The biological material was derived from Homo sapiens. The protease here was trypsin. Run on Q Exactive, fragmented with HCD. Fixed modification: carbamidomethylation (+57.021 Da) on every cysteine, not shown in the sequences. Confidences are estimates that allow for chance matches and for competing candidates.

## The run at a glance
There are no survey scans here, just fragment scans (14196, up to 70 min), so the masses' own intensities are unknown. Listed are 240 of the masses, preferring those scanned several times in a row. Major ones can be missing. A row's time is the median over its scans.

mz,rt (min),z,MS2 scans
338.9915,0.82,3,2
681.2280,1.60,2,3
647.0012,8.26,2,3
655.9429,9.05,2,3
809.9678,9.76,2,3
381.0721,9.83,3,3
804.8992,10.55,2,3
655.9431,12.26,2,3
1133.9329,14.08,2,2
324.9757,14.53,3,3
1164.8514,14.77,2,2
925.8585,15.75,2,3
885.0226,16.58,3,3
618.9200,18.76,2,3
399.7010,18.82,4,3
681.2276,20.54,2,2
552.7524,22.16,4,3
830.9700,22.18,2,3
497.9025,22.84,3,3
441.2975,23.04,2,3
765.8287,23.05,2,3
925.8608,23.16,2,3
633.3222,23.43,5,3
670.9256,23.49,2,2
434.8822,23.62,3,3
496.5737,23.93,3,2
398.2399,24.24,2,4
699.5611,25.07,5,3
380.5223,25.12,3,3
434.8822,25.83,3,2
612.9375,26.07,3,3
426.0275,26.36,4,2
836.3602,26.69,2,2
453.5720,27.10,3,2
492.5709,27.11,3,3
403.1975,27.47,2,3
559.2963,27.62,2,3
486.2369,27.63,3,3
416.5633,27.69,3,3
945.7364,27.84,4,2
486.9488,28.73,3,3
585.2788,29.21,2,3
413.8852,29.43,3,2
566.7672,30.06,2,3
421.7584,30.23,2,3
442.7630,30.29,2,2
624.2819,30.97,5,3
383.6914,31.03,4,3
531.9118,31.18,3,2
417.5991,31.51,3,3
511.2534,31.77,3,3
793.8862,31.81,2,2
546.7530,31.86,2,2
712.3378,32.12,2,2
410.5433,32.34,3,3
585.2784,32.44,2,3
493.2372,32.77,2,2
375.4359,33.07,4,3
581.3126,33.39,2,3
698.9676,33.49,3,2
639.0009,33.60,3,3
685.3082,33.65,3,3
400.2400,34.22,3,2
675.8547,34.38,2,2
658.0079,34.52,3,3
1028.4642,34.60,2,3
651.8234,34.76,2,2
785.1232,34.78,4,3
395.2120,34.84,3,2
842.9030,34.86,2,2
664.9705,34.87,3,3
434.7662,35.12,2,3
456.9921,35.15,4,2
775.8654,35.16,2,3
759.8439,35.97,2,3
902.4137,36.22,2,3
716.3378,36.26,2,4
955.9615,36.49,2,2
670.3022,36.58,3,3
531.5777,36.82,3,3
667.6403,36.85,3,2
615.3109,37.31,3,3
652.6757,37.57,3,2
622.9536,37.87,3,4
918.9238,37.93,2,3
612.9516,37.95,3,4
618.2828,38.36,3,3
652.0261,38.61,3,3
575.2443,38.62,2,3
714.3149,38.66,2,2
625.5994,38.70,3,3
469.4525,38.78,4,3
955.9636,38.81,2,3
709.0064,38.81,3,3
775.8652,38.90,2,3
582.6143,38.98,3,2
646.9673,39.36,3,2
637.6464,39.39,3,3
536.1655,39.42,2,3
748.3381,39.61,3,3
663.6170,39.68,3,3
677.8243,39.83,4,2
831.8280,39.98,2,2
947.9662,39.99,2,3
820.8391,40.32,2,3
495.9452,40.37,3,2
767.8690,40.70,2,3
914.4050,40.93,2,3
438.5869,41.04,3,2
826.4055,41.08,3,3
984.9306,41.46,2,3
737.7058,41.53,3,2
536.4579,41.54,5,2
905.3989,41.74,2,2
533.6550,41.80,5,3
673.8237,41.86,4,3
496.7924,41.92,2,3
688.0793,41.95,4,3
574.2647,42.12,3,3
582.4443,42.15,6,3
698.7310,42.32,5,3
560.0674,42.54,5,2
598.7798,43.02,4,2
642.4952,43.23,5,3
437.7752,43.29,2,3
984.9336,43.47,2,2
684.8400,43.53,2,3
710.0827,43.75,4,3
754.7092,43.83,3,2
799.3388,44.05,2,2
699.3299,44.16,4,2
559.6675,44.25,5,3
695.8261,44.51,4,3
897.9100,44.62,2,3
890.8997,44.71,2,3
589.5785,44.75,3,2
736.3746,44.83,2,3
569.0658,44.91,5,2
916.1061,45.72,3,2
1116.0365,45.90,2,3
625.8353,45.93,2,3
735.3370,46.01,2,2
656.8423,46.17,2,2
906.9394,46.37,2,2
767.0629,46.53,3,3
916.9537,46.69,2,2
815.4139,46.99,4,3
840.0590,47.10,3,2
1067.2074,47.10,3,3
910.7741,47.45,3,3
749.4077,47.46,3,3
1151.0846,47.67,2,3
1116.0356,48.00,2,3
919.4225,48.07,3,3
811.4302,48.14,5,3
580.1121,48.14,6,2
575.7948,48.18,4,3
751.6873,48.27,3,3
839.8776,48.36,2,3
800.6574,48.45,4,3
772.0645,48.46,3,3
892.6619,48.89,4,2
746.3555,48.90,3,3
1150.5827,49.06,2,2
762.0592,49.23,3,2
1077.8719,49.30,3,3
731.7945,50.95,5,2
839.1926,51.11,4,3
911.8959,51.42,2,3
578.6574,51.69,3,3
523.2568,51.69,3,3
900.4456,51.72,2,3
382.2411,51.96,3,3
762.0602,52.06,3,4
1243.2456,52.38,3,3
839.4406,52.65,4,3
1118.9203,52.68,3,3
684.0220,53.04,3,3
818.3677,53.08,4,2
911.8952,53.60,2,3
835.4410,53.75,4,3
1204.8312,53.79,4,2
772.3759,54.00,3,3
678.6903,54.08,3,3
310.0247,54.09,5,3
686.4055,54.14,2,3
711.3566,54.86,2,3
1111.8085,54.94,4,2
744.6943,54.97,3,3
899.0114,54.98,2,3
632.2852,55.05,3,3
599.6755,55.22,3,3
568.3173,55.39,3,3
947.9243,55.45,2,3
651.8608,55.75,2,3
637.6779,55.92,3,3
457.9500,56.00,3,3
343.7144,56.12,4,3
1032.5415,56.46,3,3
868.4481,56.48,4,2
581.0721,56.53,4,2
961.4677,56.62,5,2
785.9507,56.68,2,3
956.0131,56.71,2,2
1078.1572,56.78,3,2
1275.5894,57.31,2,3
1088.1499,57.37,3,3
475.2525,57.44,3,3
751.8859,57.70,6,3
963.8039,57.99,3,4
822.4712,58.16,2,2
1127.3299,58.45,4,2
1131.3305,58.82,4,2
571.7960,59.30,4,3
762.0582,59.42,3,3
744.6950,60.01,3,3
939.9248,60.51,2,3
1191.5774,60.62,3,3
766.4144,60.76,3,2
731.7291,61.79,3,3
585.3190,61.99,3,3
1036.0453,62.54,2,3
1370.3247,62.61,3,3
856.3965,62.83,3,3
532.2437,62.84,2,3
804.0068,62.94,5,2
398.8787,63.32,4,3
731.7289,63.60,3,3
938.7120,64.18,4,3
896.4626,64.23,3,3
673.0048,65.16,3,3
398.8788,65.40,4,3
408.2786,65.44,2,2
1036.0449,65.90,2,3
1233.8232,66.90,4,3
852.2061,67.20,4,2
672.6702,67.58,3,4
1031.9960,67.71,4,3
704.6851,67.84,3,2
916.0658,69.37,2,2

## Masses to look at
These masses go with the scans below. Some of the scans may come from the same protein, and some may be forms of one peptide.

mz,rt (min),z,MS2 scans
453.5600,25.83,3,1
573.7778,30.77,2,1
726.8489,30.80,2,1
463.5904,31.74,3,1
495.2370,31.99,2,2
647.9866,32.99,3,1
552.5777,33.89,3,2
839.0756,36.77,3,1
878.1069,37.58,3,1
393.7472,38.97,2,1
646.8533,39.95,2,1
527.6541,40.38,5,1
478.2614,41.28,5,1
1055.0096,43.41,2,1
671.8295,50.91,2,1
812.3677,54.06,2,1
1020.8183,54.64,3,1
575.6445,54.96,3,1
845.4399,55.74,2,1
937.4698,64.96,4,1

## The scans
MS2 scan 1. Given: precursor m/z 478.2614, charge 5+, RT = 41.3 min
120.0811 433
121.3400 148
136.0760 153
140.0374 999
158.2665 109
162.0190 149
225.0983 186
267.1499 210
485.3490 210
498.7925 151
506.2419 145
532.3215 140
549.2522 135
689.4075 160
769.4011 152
Peak labels: [(120.0811, "Imm-F"), (136.0760, "Imm-Y"), (225.0983, "b2"), (498.7925, "y8^2+"), (506.2419, "b8^2+"), (532.3215, "y4")]
Candidate: SHFELPHYPGLLAHQKPFIR
Match confidence: tentative
Other possibilities: none
Protein: Mucin-7 (MUC7, Q8TAX7), if the peptide is right

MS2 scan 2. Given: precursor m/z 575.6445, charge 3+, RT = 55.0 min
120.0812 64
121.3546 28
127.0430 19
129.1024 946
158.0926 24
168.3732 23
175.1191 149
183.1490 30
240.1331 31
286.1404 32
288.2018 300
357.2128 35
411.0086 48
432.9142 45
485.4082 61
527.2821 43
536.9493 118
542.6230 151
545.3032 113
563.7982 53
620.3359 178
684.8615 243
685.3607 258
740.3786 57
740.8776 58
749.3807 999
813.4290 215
Peak labels: [(120.0812, "Imm-F"), (158.0926, "y1-NH3"), (175.1191, "y1"), (288.2018, "y2"), (357.2128, "b3"), (542.6230, "y13^3+"), (563.7982, "y9^2+"), (620.3359, "y10^2+"), (684.8615, "y11^2+"), (685.3607, "y11^2+ isotope"), (740.3786, "y12-H2O^2+"), (740.8776, "y12-NH3^2+"), (749.3807, "y12^2+"), (813.4290, "y6")]
Candidate: VKEEIIEAFVQELR with a sodium ion in place of a proton (+21.982 Da) (unlocalised)
Match confidence: fairly confident
Other possibilities: none
Protein: Vasodilator-stimulated phosphoprotein (VASP, P50552)

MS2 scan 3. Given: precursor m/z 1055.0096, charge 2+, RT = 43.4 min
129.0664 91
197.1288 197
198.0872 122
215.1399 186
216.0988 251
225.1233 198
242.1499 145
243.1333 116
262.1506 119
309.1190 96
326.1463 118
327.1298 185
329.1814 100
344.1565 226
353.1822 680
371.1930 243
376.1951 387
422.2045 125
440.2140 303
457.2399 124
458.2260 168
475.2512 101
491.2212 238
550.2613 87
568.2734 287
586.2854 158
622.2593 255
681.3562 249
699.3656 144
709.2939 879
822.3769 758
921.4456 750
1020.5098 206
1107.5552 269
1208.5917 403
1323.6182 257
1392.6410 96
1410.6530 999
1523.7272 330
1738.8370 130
Peak labels: [(198.0872, "int(QS-H2O)"), (215.1399, "a2"), (216.0988, "int(QS)"), (225.1233, "b2-H2O"), (242.1499, "int(LQ)"), (243.1333, "b2"), (262.1506, "y2"), (326.1463, "int(QSQ-H2O)"), (329.1814, "int(LQS)"), (344.1565, "int(QSQ)"), (353.1822, "b3-H2O"), (371.1930, "b3"), (376.1951, "y3"), (440.2140, "b4-H2O"), (457.2399, "int(LQSQ)"), (458.2260, "b4"), (491.2212, "y4"), (568.2734, "b5-H2O"), (586.2854, "b5"), (622.2593, "y5"), (681.3562, "b6-H2O"), (699.3656, "b6"), (709.2939, "y6"), (822.3769, "y7"), (921.4456, "y8"), (1020.5098, "y9"), (1107.5552, "y10"), (1208.5917, "y11"), (1323.6182, "y12"), (1392.6410, "y13-H2O"), (1410.6530, "y13"), (1523.7272, "y14"), (1738.8370, "y16")]
Candidate: ELQSQISDTSVVLSMDNSR
Match confidence: confident
Other possibilities: none
Protein: Keratin, type II cytoskeletal 8 (KRT8, P05787) (or a close relative)

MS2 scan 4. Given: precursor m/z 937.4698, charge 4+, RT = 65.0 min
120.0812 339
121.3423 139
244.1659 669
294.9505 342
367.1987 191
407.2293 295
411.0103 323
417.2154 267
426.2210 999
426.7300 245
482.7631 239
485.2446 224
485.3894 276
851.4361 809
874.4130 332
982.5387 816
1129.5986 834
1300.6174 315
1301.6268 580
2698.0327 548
Peak labels: no ion series assigned
Candidate: no reliable match

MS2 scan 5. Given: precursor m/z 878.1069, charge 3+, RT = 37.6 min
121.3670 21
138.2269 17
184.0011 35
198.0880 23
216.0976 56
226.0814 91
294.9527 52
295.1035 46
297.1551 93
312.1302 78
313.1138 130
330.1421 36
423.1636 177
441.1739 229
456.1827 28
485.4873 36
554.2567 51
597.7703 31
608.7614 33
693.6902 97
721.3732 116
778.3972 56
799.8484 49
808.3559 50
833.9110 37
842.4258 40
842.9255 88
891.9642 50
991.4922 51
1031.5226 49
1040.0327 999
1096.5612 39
Peak labels: [(198.0880, "a2"), (216.0976, "int(SQ)"), (226.0814, "b2"), (295.1035, "b3-H2O"), (297.1551, "int(PAQ)"), (312.1302, "int(NSQ-H2O)"), (313.1138, "b3"), (330.1421, "int(NSQ)"), (423.1636, "b4-H2O"), (441.1739, "b4"), (554.2567, "b5"), (721.3732, "y12^2+"), (778.3972, "y13^2+"), (833.9110, "y14-NH3^2+"), (842.4258, "y14^2+"), (891.9642, "y15^2+"), (991.4922, "y17^2+"), (1031.5226, "y18-NH3^2+"), (1040.0327, "y18^2+"), (1096.5612, "y19^2+")]
Candidate: [-17.0265]-QNSQLPAQVQNGPSQEELEIQRR
Match confidence: fairly confident
Other possibilities: none
Protein: Protein enabled homolog (ENAH, Q8N8S7)

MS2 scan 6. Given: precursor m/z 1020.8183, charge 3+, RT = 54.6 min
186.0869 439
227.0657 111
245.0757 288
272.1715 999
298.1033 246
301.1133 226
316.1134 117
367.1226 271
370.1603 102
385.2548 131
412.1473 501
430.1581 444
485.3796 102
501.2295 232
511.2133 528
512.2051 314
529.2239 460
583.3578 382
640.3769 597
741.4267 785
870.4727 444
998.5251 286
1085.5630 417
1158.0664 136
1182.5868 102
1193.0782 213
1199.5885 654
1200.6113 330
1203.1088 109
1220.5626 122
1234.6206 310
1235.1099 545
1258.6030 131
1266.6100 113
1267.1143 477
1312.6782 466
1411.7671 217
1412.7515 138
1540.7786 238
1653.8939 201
Peak labels: [(186.0869, "int(AN)"), (227.0657, "b2-H2O"), (245.0757, "b2"), (272.1715, "y2"), (298.1033, "b3-H2O"), (301.1133, "int(DAN)"), (316.1134, "b3"), (385.2548, "y3"), (412.1473, "b4-H2O"), (430.1581, "b4"), (501.2295, "a5"), (511.2133, "b5-H2O"), (512.2051, "b5-NH3"), (529.2239, "b5"), (583.3578, "y5"), (640.3769, "y6"), (741.4267, "y7"), (870.4727, "y8"), (998.5251, "y9"), (1085.5630, "y10"), (1182.5868, "y11-NH3"), (1193.0782, "y22^2+"), (1199.5885, "y11"), (1234.6206, "y23-CH4SO^2+"), (1266.6100, "y23^2+"), (1312.6782, "y12"), (1411.7671, "y13"), (1540.7786, "y14"), (1653.8939, "y15")]
Candidate: EDANVFASAM[+15.9949]M[+15.9949]HALEVLNSQETGPTLPR
Match confidence: confident
Other possibilities: none
Protein: Protein enabled homolog (ENAH, Q8N8S7)

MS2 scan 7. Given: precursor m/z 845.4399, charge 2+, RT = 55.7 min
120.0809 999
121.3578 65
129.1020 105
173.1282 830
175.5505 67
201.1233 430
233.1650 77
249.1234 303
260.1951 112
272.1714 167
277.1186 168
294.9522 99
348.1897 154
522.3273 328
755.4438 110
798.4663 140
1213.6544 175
Peak labels: [(120.0809, "Imm-F"), (129.1020, "y1-H2O"), (173.1282, "a2"), (201.1233, "b2"), (249.1234, "int(FE-CO)"), (260.1951, "y2"), (277.1186, "int(FE)"), (348.1897, "b3"), (522.3273, "y4"), (798.4663, "y6"), (1213.6544, "y11")]
Candidate: SIFEGGATELYYVLK
Match confidence: fairly confident
Other possibilities: none
Protein: LIM domain-binding protein 1 (LDB1, Q86U70)

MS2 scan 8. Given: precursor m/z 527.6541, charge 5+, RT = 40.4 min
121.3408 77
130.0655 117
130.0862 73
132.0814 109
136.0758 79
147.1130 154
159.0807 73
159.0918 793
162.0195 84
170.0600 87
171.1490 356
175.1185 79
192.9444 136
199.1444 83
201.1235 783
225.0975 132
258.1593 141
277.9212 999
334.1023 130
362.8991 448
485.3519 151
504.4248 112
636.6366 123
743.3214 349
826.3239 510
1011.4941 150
Peak labels: no ion series assigned
Candidate: unassigned

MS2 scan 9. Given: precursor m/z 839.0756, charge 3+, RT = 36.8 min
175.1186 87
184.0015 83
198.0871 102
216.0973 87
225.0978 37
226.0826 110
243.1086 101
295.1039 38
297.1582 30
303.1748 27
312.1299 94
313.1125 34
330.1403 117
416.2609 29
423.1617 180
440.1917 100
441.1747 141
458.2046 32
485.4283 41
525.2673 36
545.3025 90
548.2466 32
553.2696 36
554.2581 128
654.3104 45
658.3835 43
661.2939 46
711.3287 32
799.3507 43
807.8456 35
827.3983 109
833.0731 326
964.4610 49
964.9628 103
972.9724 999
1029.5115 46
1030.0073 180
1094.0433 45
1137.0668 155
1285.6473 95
Peak labels: [(175.1186, "y1"), (198.0871, "int(SQ-H2O)"), (216.0973, "int(SQ)"), (225.0978, "b2-H2O"), (226.0826, "b2-NH3"), (243.1086, "b2"), (303.1748, "y2"), (312.1299, "b3-H2O"), (313.1125, "b3-NH3"), (330.1403, "b3"), (416.2609, "y3"), (440.1917, "b4-H2O"), (441.1747, "b4-NH3"), (545.3025, "y4"), (553.2696, "b5-H2O"), (554.2581, "b5-NH3"), (654.3104, "y11^2+"), (658.3835, "y5"), (711.3287, "y12^2+"), (833.0731, "p-H2O^3+"), (964.4610, "y17-NH3^2+"), (964.9628, "y17-NH3^2+ isotope"), (972.9724, "y17^2+"), (1029.5115, "y18^2+"), (1137.0668, "y20^2+")]
Candidate: QNSQLPAQVQNGPSQEELEIQR with a sodium ion in place of a proton (+21.982 Da) (unlocalised)
Match confidence: fairly confident
Other possibilities: none
Protein: Protein enabled homolog (ENAH, Q8N8S7)

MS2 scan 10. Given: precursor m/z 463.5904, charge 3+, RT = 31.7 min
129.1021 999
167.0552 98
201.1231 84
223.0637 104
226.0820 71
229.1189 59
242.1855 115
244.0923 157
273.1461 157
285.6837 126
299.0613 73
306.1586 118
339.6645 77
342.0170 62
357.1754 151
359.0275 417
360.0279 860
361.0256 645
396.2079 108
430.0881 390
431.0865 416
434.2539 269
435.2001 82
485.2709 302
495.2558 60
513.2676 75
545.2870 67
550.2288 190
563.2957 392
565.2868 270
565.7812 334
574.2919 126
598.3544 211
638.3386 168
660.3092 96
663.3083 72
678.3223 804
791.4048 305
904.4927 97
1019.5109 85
Peak labels: [(129.1021, "y1-H2O"), (201.1231, "int(DI-CO)"), (229.1189, "int(DI)"), (242.1855, "b2"), (244.0923, "int(QD)"), (273.1461, "y4-H2O^2+"), (339.6645, "y5^2+"), (357.1754, "int(QDI)"), (396.2079, "y6^2+"), (434.2539, "y3"), (485.2709, "b4"), (545.2870, "y4-H2O"), (563.2957, "y4"), (565.2868, "y9-H2O^2+"), (565.7812, "y9-NH3^2+"), (574.2919, "y9^2+"), (598.3544, "b5"), (638.3386, "y10^2+"), (660.3092, "y5-H2O"), (678.3223, "y5"), (791.4048, "y6"), (904.4927, "y7"), (1019.5109, "y8")]
Candidate: LKQDILDEMRK
Match confidence: confident
Other possibilities: none
Protein: Protein enabled homolog (ENAH, Q8N8S7)

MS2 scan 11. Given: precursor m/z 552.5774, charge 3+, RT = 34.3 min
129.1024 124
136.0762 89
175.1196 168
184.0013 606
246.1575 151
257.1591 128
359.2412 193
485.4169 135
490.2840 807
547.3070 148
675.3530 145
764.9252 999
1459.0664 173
Peak labels: [(175.1196, "y1"), (246.1575, "y2"), (359.2412, "y3"), (490.2840, "y4"), (675.3530, "y6")]
Candidate: SGGGGLM[+15.9949]EEM[+15.9949]NAMLAR
Match confidence: fairly confident
Other possibilities: none
Protein: Vasodilator-stimulated phosphoprotein (VASP, P50552)

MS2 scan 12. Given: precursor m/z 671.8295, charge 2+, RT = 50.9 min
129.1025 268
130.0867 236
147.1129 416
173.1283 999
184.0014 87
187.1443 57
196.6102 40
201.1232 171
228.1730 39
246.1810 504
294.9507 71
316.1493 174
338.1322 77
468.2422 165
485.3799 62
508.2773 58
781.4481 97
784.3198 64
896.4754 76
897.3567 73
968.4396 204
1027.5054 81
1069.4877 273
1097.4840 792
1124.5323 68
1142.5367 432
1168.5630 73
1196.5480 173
Peak labels: [(129.1025, "y1-H2O"), (130.0867, "y1-NH3"), (147.1129, "y1"), (173.1283, "a2"), (201.1232, "b2"), (246.1810, "y2"), (316.1493, "b3"), (468.2422, "y4"), (781.4481, "y7"), (896.4754, "y8"), (1027.5054, "y9"), (1069.4877, "a10"), (1097.4840, "b10"), (1124.5323, "y10-H2O"), (1142.5367, "y10"), (1196.5480, "b11")]
Candidate: SLDMDSIIAEVK + a sodium ion in place of a proton (+21.982 Da) (site open)
Match confidence: fairly confident
Other possibilities: none
Protein: Keratin, type II cytoskeletal 8 (KRT8, P05787) (or a close relative)

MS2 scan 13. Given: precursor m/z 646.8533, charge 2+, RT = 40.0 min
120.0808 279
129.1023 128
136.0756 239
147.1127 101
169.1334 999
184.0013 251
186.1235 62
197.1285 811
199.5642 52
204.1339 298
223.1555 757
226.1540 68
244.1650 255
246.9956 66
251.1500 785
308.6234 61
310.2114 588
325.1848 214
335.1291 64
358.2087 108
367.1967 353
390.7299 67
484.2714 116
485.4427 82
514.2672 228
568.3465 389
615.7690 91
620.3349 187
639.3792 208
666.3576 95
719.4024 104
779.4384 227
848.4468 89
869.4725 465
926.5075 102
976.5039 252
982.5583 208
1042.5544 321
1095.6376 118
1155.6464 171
Peak labels: [(120.0808, "Imm-F"), (129.1023, "y1-H2O"), (136.0756, "Imm-Y"), (147.1127, "y1"), (186.1235, "y2-H2O"), (204.1339, "y2"), (223.1555, "a2"), (251.1500, "b2"), (367.1967, "y3"), (514.2672, "y4"), (666.3576, "b6"), (779.4384, "b7"), (926.5075, "b8"), (1042.5544, "y9"), (1155.6464, "y10")]
Candidate: HLSSLQLFYGK
Match confidence: confident
Other possibilities: none
Protein: Sodium channel modifier 1 (SCNM1, Q9BWG6)

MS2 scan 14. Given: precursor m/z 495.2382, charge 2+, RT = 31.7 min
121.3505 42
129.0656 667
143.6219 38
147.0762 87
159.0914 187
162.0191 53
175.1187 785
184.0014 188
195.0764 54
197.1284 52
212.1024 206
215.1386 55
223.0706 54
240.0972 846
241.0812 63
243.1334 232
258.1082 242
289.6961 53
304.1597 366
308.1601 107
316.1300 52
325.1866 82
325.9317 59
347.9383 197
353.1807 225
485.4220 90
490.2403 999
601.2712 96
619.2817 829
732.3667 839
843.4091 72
Peak labels: [(159.0914, "Imm-W"), (175.1187, "y1"), (215.1386, "int(LE-CO)"), (240.0972, "b2-H2O"), (241.0812, "b2-NH3"), (243.1334, "int(LE)"), (258.1082, "b2"), (304.1597, "y2"), (316.1300, "int(EW)"), (353.1807, "b3-H2O"), (490.2403, "y3"), (601.2712, "y4-H2O"), (619.2817, "y4"), (732.3667, "y5")]
Candidate: EQLEWER
Match confidence: confident
Other possibilities: none
Protein: Protein enabled homolog (ENAH, Q8N8S7)

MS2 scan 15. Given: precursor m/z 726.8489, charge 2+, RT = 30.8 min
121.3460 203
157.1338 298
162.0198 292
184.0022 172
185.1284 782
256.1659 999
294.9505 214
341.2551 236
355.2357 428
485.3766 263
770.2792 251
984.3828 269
Peak labels: [(157.1338, "a2"), (185.1284, "b2"), (256.1659, "b3"), (355.2357, "b4")]
Candidate: ALAVDPTEFACMK
Match confidence: fairly confident
Other possibilities: none
Protein: Photoreceptor-specific nuclear receptor (NR2E3, Q9Y5X4)

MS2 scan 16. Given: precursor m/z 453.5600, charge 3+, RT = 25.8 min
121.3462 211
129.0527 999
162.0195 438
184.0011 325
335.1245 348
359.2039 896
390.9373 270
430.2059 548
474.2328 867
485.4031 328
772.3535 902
Peak labels: [(359.2039, "y3"), (430.2059, "b4"), (474.2328, "y4"), (772.3535, "b7")]
Candidate: RGESLDNLDSPR
Match confidence: fairly confident
Other possibilities: none
Protein: LIM domain only protein 7 (LMO7, Q8WWI1)

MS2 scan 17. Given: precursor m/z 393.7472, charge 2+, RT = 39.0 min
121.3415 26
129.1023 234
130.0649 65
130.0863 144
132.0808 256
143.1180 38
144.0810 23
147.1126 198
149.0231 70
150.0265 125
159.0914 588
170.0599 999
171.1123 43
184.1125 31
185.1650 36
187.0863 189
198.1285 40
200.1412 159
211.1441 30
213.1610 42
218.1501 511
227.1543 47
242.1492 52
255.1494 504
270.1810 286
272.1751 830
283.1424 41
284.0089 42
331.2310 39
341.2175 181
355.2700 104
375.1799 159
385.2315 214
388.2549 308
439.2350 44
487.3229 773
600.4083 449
Peak labels: [(129.1023, "y1-H2O"), (130.0863, "y1-NH3"), (143.1180, "int(GI-CO)"), (147.1126, "y1"), (159.0914, "Imm-W"), (171.1123, "int(GI)"), (185.1650, "int(IV-CO)"), (200.1412, "y2-H2O"), (213.1610, "int(IV)"), (218.1501, "y2"), (242.1492, "int(GIA)"), (270.1810, "int(IVG)"), (272.1751, "a2"), (331.2310, "y3"), (341.2175, "int(VGIA)"), (385.2315, "p-NH3^2+"), (388.2549, "y4"), (487.3229, "y5"), (600.4083, "y6")]
Candidate: WIVGIAK
Match confidence: confident
Other possibilities: none
Protein: Mitogen-activated protein kinase kinase kinase 20 (MAP3K20, Q9NYL2)

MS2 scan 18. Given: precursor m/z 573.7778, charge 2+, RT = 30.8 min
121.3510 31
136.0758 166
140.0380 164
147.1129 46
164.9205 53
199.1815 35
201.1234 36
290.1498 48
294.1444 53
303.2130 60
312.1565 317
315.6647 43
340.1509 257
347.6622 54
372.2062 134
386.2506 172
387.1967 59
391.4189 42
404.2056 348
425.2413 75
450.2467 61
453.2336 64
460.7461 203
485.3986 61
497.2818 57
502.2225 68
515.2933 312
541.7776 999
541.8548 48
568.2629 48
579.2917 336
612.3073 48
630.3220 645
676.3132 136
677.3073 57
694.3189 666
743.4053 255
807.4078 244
Peak labels: [(147.1129, "y1"), (290.1498, "y4^2+"), (303.2130, "y2"), (312.1565, "a3"), (315.6647, "y5-CH4SO^2+"), (340.1509, "b3"), (347.6622, "y5^2+"), (372.2062, "y6-CH4SO^2+"), (386.2506, "y3-CH4SO"), (404.2056, "y6^2+"), (425.2413, "a4"), (450.2467, "y3"), (453.2336, "b4"), (460.7461, "y7^2+"), (515.2933, "y4-CH4SO"), (541.7776, "p-CH4SO^2+"), (568.2629, "b5"), (579.2917, "y4"), (630.3220, "y5-CH4SO"), (676.3132, "y5-H2O"), (694.3189, "y5"), (743.4053, "y6-CH4SO"), (807.4078, "y6")]
Candidate: [-17.0265]-QDILDEM[+15.9949]RK
Match confidence: confident
Other possibilities: none
Protein: Protein enabled homolog (ENAH, Q8N8S7)

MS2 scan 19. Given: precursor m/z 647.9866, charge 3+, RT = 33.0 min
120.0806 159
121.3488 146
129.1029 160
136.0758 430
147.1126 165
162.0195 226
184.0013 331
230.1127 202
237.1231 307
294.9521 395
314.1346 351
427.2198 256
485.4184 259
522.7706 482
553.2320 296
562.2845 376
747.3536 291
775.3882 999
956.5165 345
Peak labels: [(120.0806, "Imm-F"), (129.1029, "y1-H2O"), (136.0758, "Imm-Y"), (147.1126, "y1"), (230.1127, "b3"), (314.1346, "int(PSE)"), (427.2198, "int(PSEI)"), (522.7706, "b10^2+"), (562.2845, "y10^2+"), (775.3882, "y14^2+")]
Candidate: GATYPSEIPKEDSTTFAK
Match confidence: fairly confident
Other possibilities: none
Protein: LIM domain only protein 7 (LMO7, Q8WWI1)

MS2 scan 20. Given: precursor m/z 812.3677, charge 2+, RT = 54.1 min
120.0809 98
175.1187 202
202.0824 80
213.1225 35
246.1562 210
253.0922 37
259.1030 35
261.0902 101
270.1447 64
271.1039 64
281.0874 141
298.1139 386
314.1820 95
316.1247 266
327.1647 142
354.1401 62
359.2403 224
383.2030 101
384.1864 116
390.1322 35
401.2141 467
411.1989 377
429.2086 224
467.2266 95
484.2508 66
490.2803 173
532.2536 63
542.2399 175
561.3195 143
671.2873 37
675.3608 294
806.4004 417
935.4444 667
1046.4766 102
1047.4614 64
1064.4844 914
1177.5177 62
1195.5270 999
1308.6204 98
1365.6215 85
Compared with scan 11, this peptide measures about 31.99 Da lighter. The peaks in common include that scan's y1, y2, y3, y4 and y6.
Peak labels: [(175.1187, "y1"), (202.0824, "b3"), (246.1562, "y2"), (259.1030, "b4"), (261.0902, "int(ME)"), (298.1139, "b5-H2O"), (316.1247, "b5"), (359.2403, "y3"), (390.1322, "int(MEE)"), (401.2141, "a6"), (411.1989, "b6-H2O"), (429.2086, "b6"), (490.2803, "y4"), (542.2399, "b7-H2O"), (561.3195, "y5"), (671.2873, "b8-H2O"), (675.3608, "y6"), (806.4004, "y7"), (935.4444, "y8"), (1046.4766, "y9-H2O"), (1047.4614, "y9-NH3"), (1064.4844, "y9"), (1177.5177, "y10-H2O"), (1195.5270, "y10"), (1308.6204, "y11"), (1365.6215, "y12")]
Candidate: SGGGGLMEEMNAMLAR
Match confidence: confident
Other possibilities: none
Protein: Vasodilator-stimulated phosphoprotein (VASP, P50552)

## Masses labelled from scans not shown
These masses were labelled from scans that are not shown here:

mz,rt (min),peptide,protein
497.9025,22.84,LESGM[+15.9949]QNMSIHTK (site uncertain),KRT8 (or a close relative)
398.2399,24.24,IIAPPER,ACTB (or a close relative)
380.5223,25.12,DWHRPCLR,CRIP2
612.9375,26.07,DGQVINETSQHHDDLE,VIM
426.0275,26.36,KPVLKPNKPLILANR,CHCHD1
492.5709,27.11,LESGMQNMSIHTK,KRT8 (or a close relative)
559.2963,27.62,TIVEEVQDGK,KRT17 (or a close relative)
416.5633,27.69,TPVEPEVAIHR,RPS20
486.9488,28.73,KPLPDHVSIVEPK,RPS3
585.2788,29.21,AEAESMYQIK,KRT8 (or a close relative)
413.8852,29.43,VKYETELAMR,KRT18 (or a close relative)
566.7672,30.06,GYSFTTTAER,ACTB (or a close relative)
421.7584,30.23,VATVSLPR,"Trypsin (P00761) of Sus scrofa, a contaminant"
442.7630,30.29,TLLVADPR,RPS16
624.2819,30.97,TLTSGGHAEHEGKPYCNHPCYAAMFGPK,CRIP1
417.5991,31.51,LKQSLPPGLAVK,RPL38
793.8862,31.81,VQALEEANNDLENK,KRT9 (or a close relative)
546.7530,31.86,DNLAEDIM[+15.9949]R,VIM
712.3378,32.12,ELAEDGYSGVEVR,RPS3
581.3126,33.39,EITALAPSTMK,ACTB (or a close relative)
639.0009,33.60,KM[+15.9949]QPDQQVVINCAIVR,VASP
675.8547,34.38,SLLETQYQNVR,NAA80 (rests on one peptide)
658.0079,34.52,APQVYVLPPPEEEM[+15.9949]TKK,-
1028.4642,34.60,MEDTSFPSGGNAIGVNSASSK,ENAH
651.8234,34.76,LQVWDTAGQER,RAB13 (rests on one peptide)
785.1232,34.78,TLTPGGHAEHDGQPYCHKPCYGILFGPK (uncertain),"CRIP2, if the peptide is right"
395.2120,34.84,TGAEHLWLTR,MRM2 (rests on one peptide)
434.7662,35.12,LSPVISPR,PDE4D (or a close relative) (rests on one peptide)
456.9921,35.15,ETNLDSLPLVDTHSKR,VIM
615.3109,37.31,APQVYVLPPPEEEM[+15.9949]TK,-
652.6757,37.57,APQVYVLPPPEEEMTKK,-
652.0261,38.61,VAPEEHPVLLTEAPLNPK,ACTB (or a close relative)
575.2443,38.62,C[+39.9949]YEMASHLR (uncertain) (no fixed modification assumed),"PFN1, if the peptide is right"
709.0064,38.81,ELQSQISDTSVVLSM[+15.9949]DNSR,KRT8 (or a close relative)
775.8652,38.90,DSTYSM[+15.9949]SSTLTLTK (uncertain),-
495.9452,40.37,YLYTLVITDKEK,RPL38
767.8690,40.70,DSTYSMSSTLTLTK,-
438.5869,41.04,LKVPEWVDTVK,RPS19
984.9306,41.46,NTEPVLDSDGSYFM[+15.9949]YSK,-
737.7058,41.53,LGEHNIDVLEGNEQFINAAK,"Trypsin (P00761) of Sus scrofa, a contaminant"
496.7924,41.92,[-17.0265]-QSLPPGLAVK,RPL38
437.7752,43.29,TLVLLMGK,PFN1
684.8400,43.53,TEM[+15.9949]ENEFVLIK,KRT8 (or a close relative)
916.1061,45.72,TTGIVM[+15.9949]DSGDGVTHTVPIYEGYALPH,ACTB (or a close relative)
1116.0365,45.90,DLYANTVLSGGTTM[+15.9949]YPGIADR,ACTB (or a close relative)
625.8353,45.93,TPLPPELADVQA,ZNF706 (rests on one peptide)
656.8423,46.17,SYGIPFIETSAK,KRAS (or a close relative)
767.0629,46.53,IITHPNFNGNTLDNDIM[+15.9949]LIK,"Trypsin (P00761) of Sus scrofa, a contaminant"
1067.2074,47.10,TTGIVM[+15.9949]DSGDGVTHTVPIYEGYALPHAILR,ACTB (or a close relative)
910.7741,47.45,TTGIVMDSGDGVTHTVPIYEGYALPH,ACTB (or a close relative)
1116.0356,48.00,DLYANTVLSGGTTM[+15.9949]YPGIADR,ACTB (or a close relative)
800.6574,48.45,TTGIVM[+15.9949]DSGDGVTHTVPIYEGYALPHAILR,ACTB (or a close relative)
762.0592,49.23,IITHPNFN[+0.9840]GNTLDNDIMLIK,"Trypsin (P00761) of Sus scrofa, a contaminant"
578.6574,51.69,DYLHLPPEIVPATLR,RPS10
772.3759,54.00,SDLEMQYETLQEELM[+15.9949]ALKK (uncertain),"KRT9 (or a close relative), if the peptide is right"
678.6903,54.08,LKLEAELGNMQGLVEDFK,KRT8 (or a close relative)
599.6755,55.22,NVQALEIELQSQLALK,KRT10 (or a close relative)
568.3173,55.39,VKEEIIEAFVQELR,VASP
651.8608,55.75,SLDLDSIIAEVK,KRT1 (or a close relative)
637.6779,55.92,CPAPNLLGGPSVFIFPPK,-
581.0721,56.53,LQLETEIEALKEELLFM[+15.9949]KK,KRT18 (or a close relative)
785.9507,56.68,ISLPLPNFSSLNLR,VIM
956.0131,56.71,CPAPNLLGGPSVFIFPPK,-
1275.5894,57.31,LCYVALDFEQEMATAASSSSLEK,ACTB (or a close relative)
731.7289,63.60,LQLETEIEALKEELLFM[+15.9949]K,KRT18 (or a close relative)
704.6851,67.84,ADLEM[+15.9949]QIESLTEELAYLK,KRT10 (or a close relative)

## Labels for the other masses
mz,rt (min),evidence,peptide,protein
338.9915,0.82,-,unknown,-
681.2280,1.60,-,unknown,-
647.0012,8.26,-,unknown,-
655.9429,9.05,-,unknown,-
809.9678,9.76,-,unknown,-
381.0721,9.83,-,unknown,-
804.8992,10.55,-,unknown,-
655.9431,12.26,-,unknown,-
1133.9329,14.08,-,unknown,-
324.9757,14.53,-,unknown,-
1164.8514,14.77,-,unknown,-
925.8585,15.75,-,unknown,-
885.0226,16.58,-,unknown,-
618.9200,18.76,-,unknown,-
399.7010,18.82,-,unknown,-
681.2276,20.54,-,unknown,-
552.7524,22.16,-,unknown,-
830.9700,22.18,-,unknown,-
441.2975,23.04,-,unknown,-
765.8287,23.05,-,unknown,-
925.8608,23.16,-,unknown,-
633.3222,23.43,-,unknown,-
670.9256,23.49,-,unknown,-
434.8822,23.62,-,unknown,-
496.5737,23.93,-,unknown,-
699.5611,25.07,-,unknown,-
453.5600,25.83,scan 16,RGESLDNLDSPR,LMO7
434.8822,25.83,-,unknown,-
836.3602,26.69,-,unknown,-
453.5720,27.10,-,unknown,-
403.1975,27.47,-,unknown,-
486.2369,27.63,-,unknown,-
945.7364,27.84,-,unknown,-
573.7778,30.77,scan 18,[-17.0265]-QDILDEM[+15.9949]RK,ENAH
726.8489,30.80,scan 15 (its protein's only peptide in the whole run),ALAVDPTEFACMK,NR2E3 (rests on one peptide)
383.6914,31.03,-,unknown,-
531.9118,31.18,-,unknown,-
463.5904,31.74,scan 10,LKQDILDEMRK,ENAH
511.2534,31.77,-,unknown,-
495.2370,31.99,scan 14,EQLEWER,ENAH
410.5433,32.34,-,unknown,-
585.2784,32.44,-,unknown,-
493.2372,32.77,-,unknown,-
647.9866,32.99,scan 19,GATYPSEIPKEDSTTFAK,LMO7
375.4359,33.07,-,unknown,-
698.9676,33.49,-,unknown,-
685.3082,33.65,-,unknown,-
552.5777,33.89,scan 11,SGGGGLM[+15.9949]EEM[+15.9949]NAMLAR,VASP
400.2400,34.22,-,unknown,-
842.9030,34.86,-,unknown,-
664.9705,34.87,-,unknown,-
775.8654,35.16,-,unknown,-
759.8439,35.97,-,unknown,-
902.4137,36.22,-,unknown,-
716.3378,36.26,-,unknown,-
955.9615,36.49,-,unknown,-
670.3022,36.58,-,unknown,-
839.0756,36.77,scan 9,"QNSQLPAQVQNGPSQEELEIQR and a sodium ion in place of a proton (+21.982 Da), position not fixed by the fragments",ENAH
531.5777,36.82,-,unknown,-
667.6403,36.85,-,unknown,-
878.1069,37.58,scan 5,[-17.0265]-QNSQLPAQVQNGPSQEELEIQRR,ENAH
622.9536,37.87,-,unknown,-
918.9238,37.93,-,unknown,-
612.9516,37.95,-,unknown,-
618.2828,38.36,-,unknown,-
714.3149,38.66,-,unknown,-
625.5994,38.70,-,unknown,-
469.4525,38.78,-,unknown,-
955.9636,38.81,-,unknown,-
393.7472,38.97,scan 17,WIVGIAK,MAP3K20
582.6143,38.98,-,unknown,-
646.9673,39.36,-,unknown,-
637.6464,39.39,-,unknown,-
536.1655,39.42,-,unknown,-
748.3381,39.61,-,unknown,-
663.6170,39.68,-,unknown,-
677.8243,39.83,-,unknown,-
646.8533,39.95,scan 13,HLSSLQLFYGK,SCNM1
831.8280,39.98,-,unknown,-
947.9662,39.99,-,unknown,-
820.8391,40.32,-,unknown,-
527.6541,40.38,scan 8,unknown,-
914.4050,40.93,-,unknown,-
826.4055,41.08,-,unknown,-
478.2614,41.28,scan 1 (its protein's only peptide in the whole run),SHFELPHYPGLLAHQKPFIR (uncertain),"MUC7, if the peptide is right (rests on one peptide)"
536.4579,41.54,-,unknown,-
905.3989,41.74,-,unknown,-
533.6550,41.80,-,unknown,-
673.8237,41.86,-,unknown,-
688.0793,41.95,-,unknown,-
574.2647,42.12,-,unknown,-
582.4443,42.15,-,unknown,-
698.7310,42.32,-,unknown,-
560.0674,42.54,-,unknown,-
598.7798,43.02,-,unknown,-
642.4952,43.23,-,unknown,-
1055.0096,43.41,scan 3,ELQSQISDTSVVLSMDNSR,KRT8 (or a close relative)
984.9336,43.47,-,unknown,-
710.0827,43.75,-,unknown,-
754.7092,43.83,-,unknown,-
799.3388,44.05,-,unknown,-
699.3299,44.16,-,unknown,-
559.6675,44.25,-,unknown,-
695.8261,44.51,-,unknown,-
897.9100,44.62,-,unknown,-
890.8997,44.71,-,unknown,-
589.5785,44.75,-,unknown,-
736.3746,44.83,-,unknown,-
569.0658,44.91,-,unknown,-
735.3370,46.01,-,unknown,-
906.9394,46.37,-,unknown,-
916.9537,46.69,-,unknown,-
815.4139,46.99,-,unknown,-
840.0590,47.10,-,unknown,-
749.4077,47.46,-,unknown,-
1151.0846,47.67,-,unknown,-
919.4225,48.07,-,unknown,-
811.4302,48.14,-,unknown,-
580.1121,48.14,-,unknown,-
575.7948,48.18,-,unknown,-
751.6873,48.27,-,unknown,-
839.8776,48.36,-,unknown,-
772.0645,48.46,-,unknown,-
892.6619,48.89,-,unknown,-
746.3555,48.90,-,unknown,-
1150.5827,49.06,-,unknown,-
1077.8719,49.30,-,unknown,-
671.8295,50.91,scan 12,SLDMDSIIAEVK with a sodium ion in place of a proton (+21.982 Da); the site is not settled,KRT8 (or a close relative)
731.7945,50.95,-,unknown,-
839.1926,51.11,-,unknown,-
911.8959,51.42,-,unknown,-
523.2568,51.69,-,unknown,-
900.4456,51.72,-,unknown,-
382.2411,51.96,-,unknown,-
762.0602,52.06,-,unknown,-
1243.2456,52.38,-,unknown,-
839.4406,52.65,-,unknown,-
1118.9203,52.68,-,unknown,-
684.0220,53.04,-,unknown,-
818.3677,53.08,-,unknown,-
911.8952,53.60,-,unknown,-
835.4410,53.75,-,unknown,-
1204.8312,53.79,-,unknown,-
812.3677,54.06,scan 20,SGGGGLMEEMNAMLAR,VASP
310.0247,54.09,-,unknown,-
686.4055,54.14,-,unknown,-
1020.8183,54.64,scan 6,EDANVFASAM[+15.9949]M[+15.9949]HALEVLNSQETGPTLPR,ENAH
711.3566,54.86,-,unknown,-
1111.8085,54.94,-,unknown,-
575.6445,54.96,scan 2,"VKEEIIEAFVQELR and a sodium ion in place of a proton (+21.982 Da), position not fixed by the fragments",VASP
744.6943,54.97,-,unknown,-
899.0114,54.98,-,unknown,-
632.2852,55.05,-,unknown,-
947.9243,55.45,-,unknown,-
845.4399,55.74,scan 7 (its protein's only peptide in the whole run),SIFEGGATELYYVLK,LDB1 (rests on one peptide)
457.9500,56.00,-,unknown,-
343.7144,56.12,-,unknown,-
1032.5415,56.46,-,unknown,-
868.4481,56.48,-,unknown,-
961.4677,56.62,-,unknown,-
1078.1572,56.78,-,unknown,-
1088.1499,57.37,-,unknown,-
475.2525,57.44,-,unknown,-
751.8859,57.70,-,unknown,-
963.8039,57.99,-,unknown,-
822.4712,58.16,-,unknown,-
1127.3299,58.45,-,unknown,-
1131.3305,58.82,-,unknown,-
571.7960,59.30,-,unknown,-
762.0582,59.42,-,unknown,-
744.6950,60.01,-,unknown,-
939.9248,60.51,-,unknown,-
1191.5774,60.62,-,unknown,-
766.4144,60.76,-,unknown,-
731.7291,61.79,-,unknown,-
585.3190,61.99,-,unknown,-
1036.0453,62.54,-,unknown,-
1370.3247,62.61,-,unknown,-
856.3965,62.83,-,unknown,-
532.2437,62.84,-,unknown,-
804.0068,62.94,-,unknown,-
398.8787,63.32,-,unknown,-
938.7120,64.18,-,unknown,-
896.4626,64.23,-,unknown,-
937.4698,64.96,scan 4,unknown,-
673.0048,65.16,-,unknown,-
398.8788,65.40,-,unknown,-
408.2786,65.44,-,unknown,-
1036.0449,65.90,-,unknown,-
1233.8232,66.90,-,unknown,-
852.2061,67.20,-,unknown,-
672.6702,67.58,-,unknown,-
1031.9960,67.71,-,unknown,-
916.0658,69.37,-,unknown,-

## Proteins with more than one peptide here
- Scans 2, 11 and 20: 2 peptides of Vasodilator-stimulated phosphoprotein (VASP, P50552). These scans cover residues 258-273 and 362-375 of its 380 residues.
- Scans 3 and 12: 2 peptides of Keratin, type II cytoskeletal 8 (KRT8, P05787). These scans cover residues 234-264 of its 483 residues. 1 of the peptides could also come from a close relative.
- Scans 5, 6, 9, 10, 14 and 18: 6 peptides of Protein enabled homolog (ENAH, Q8N8S7). These scans cover residues 95-145, 254-260 and 558-568 of its 591 residues.
- Scans 16 and 19: 2 peptides of LIM domain only protein 7 (LMO7, Q8WWI1). These scans cover residues 835-852 and 1507-1518 of its 1683 residues.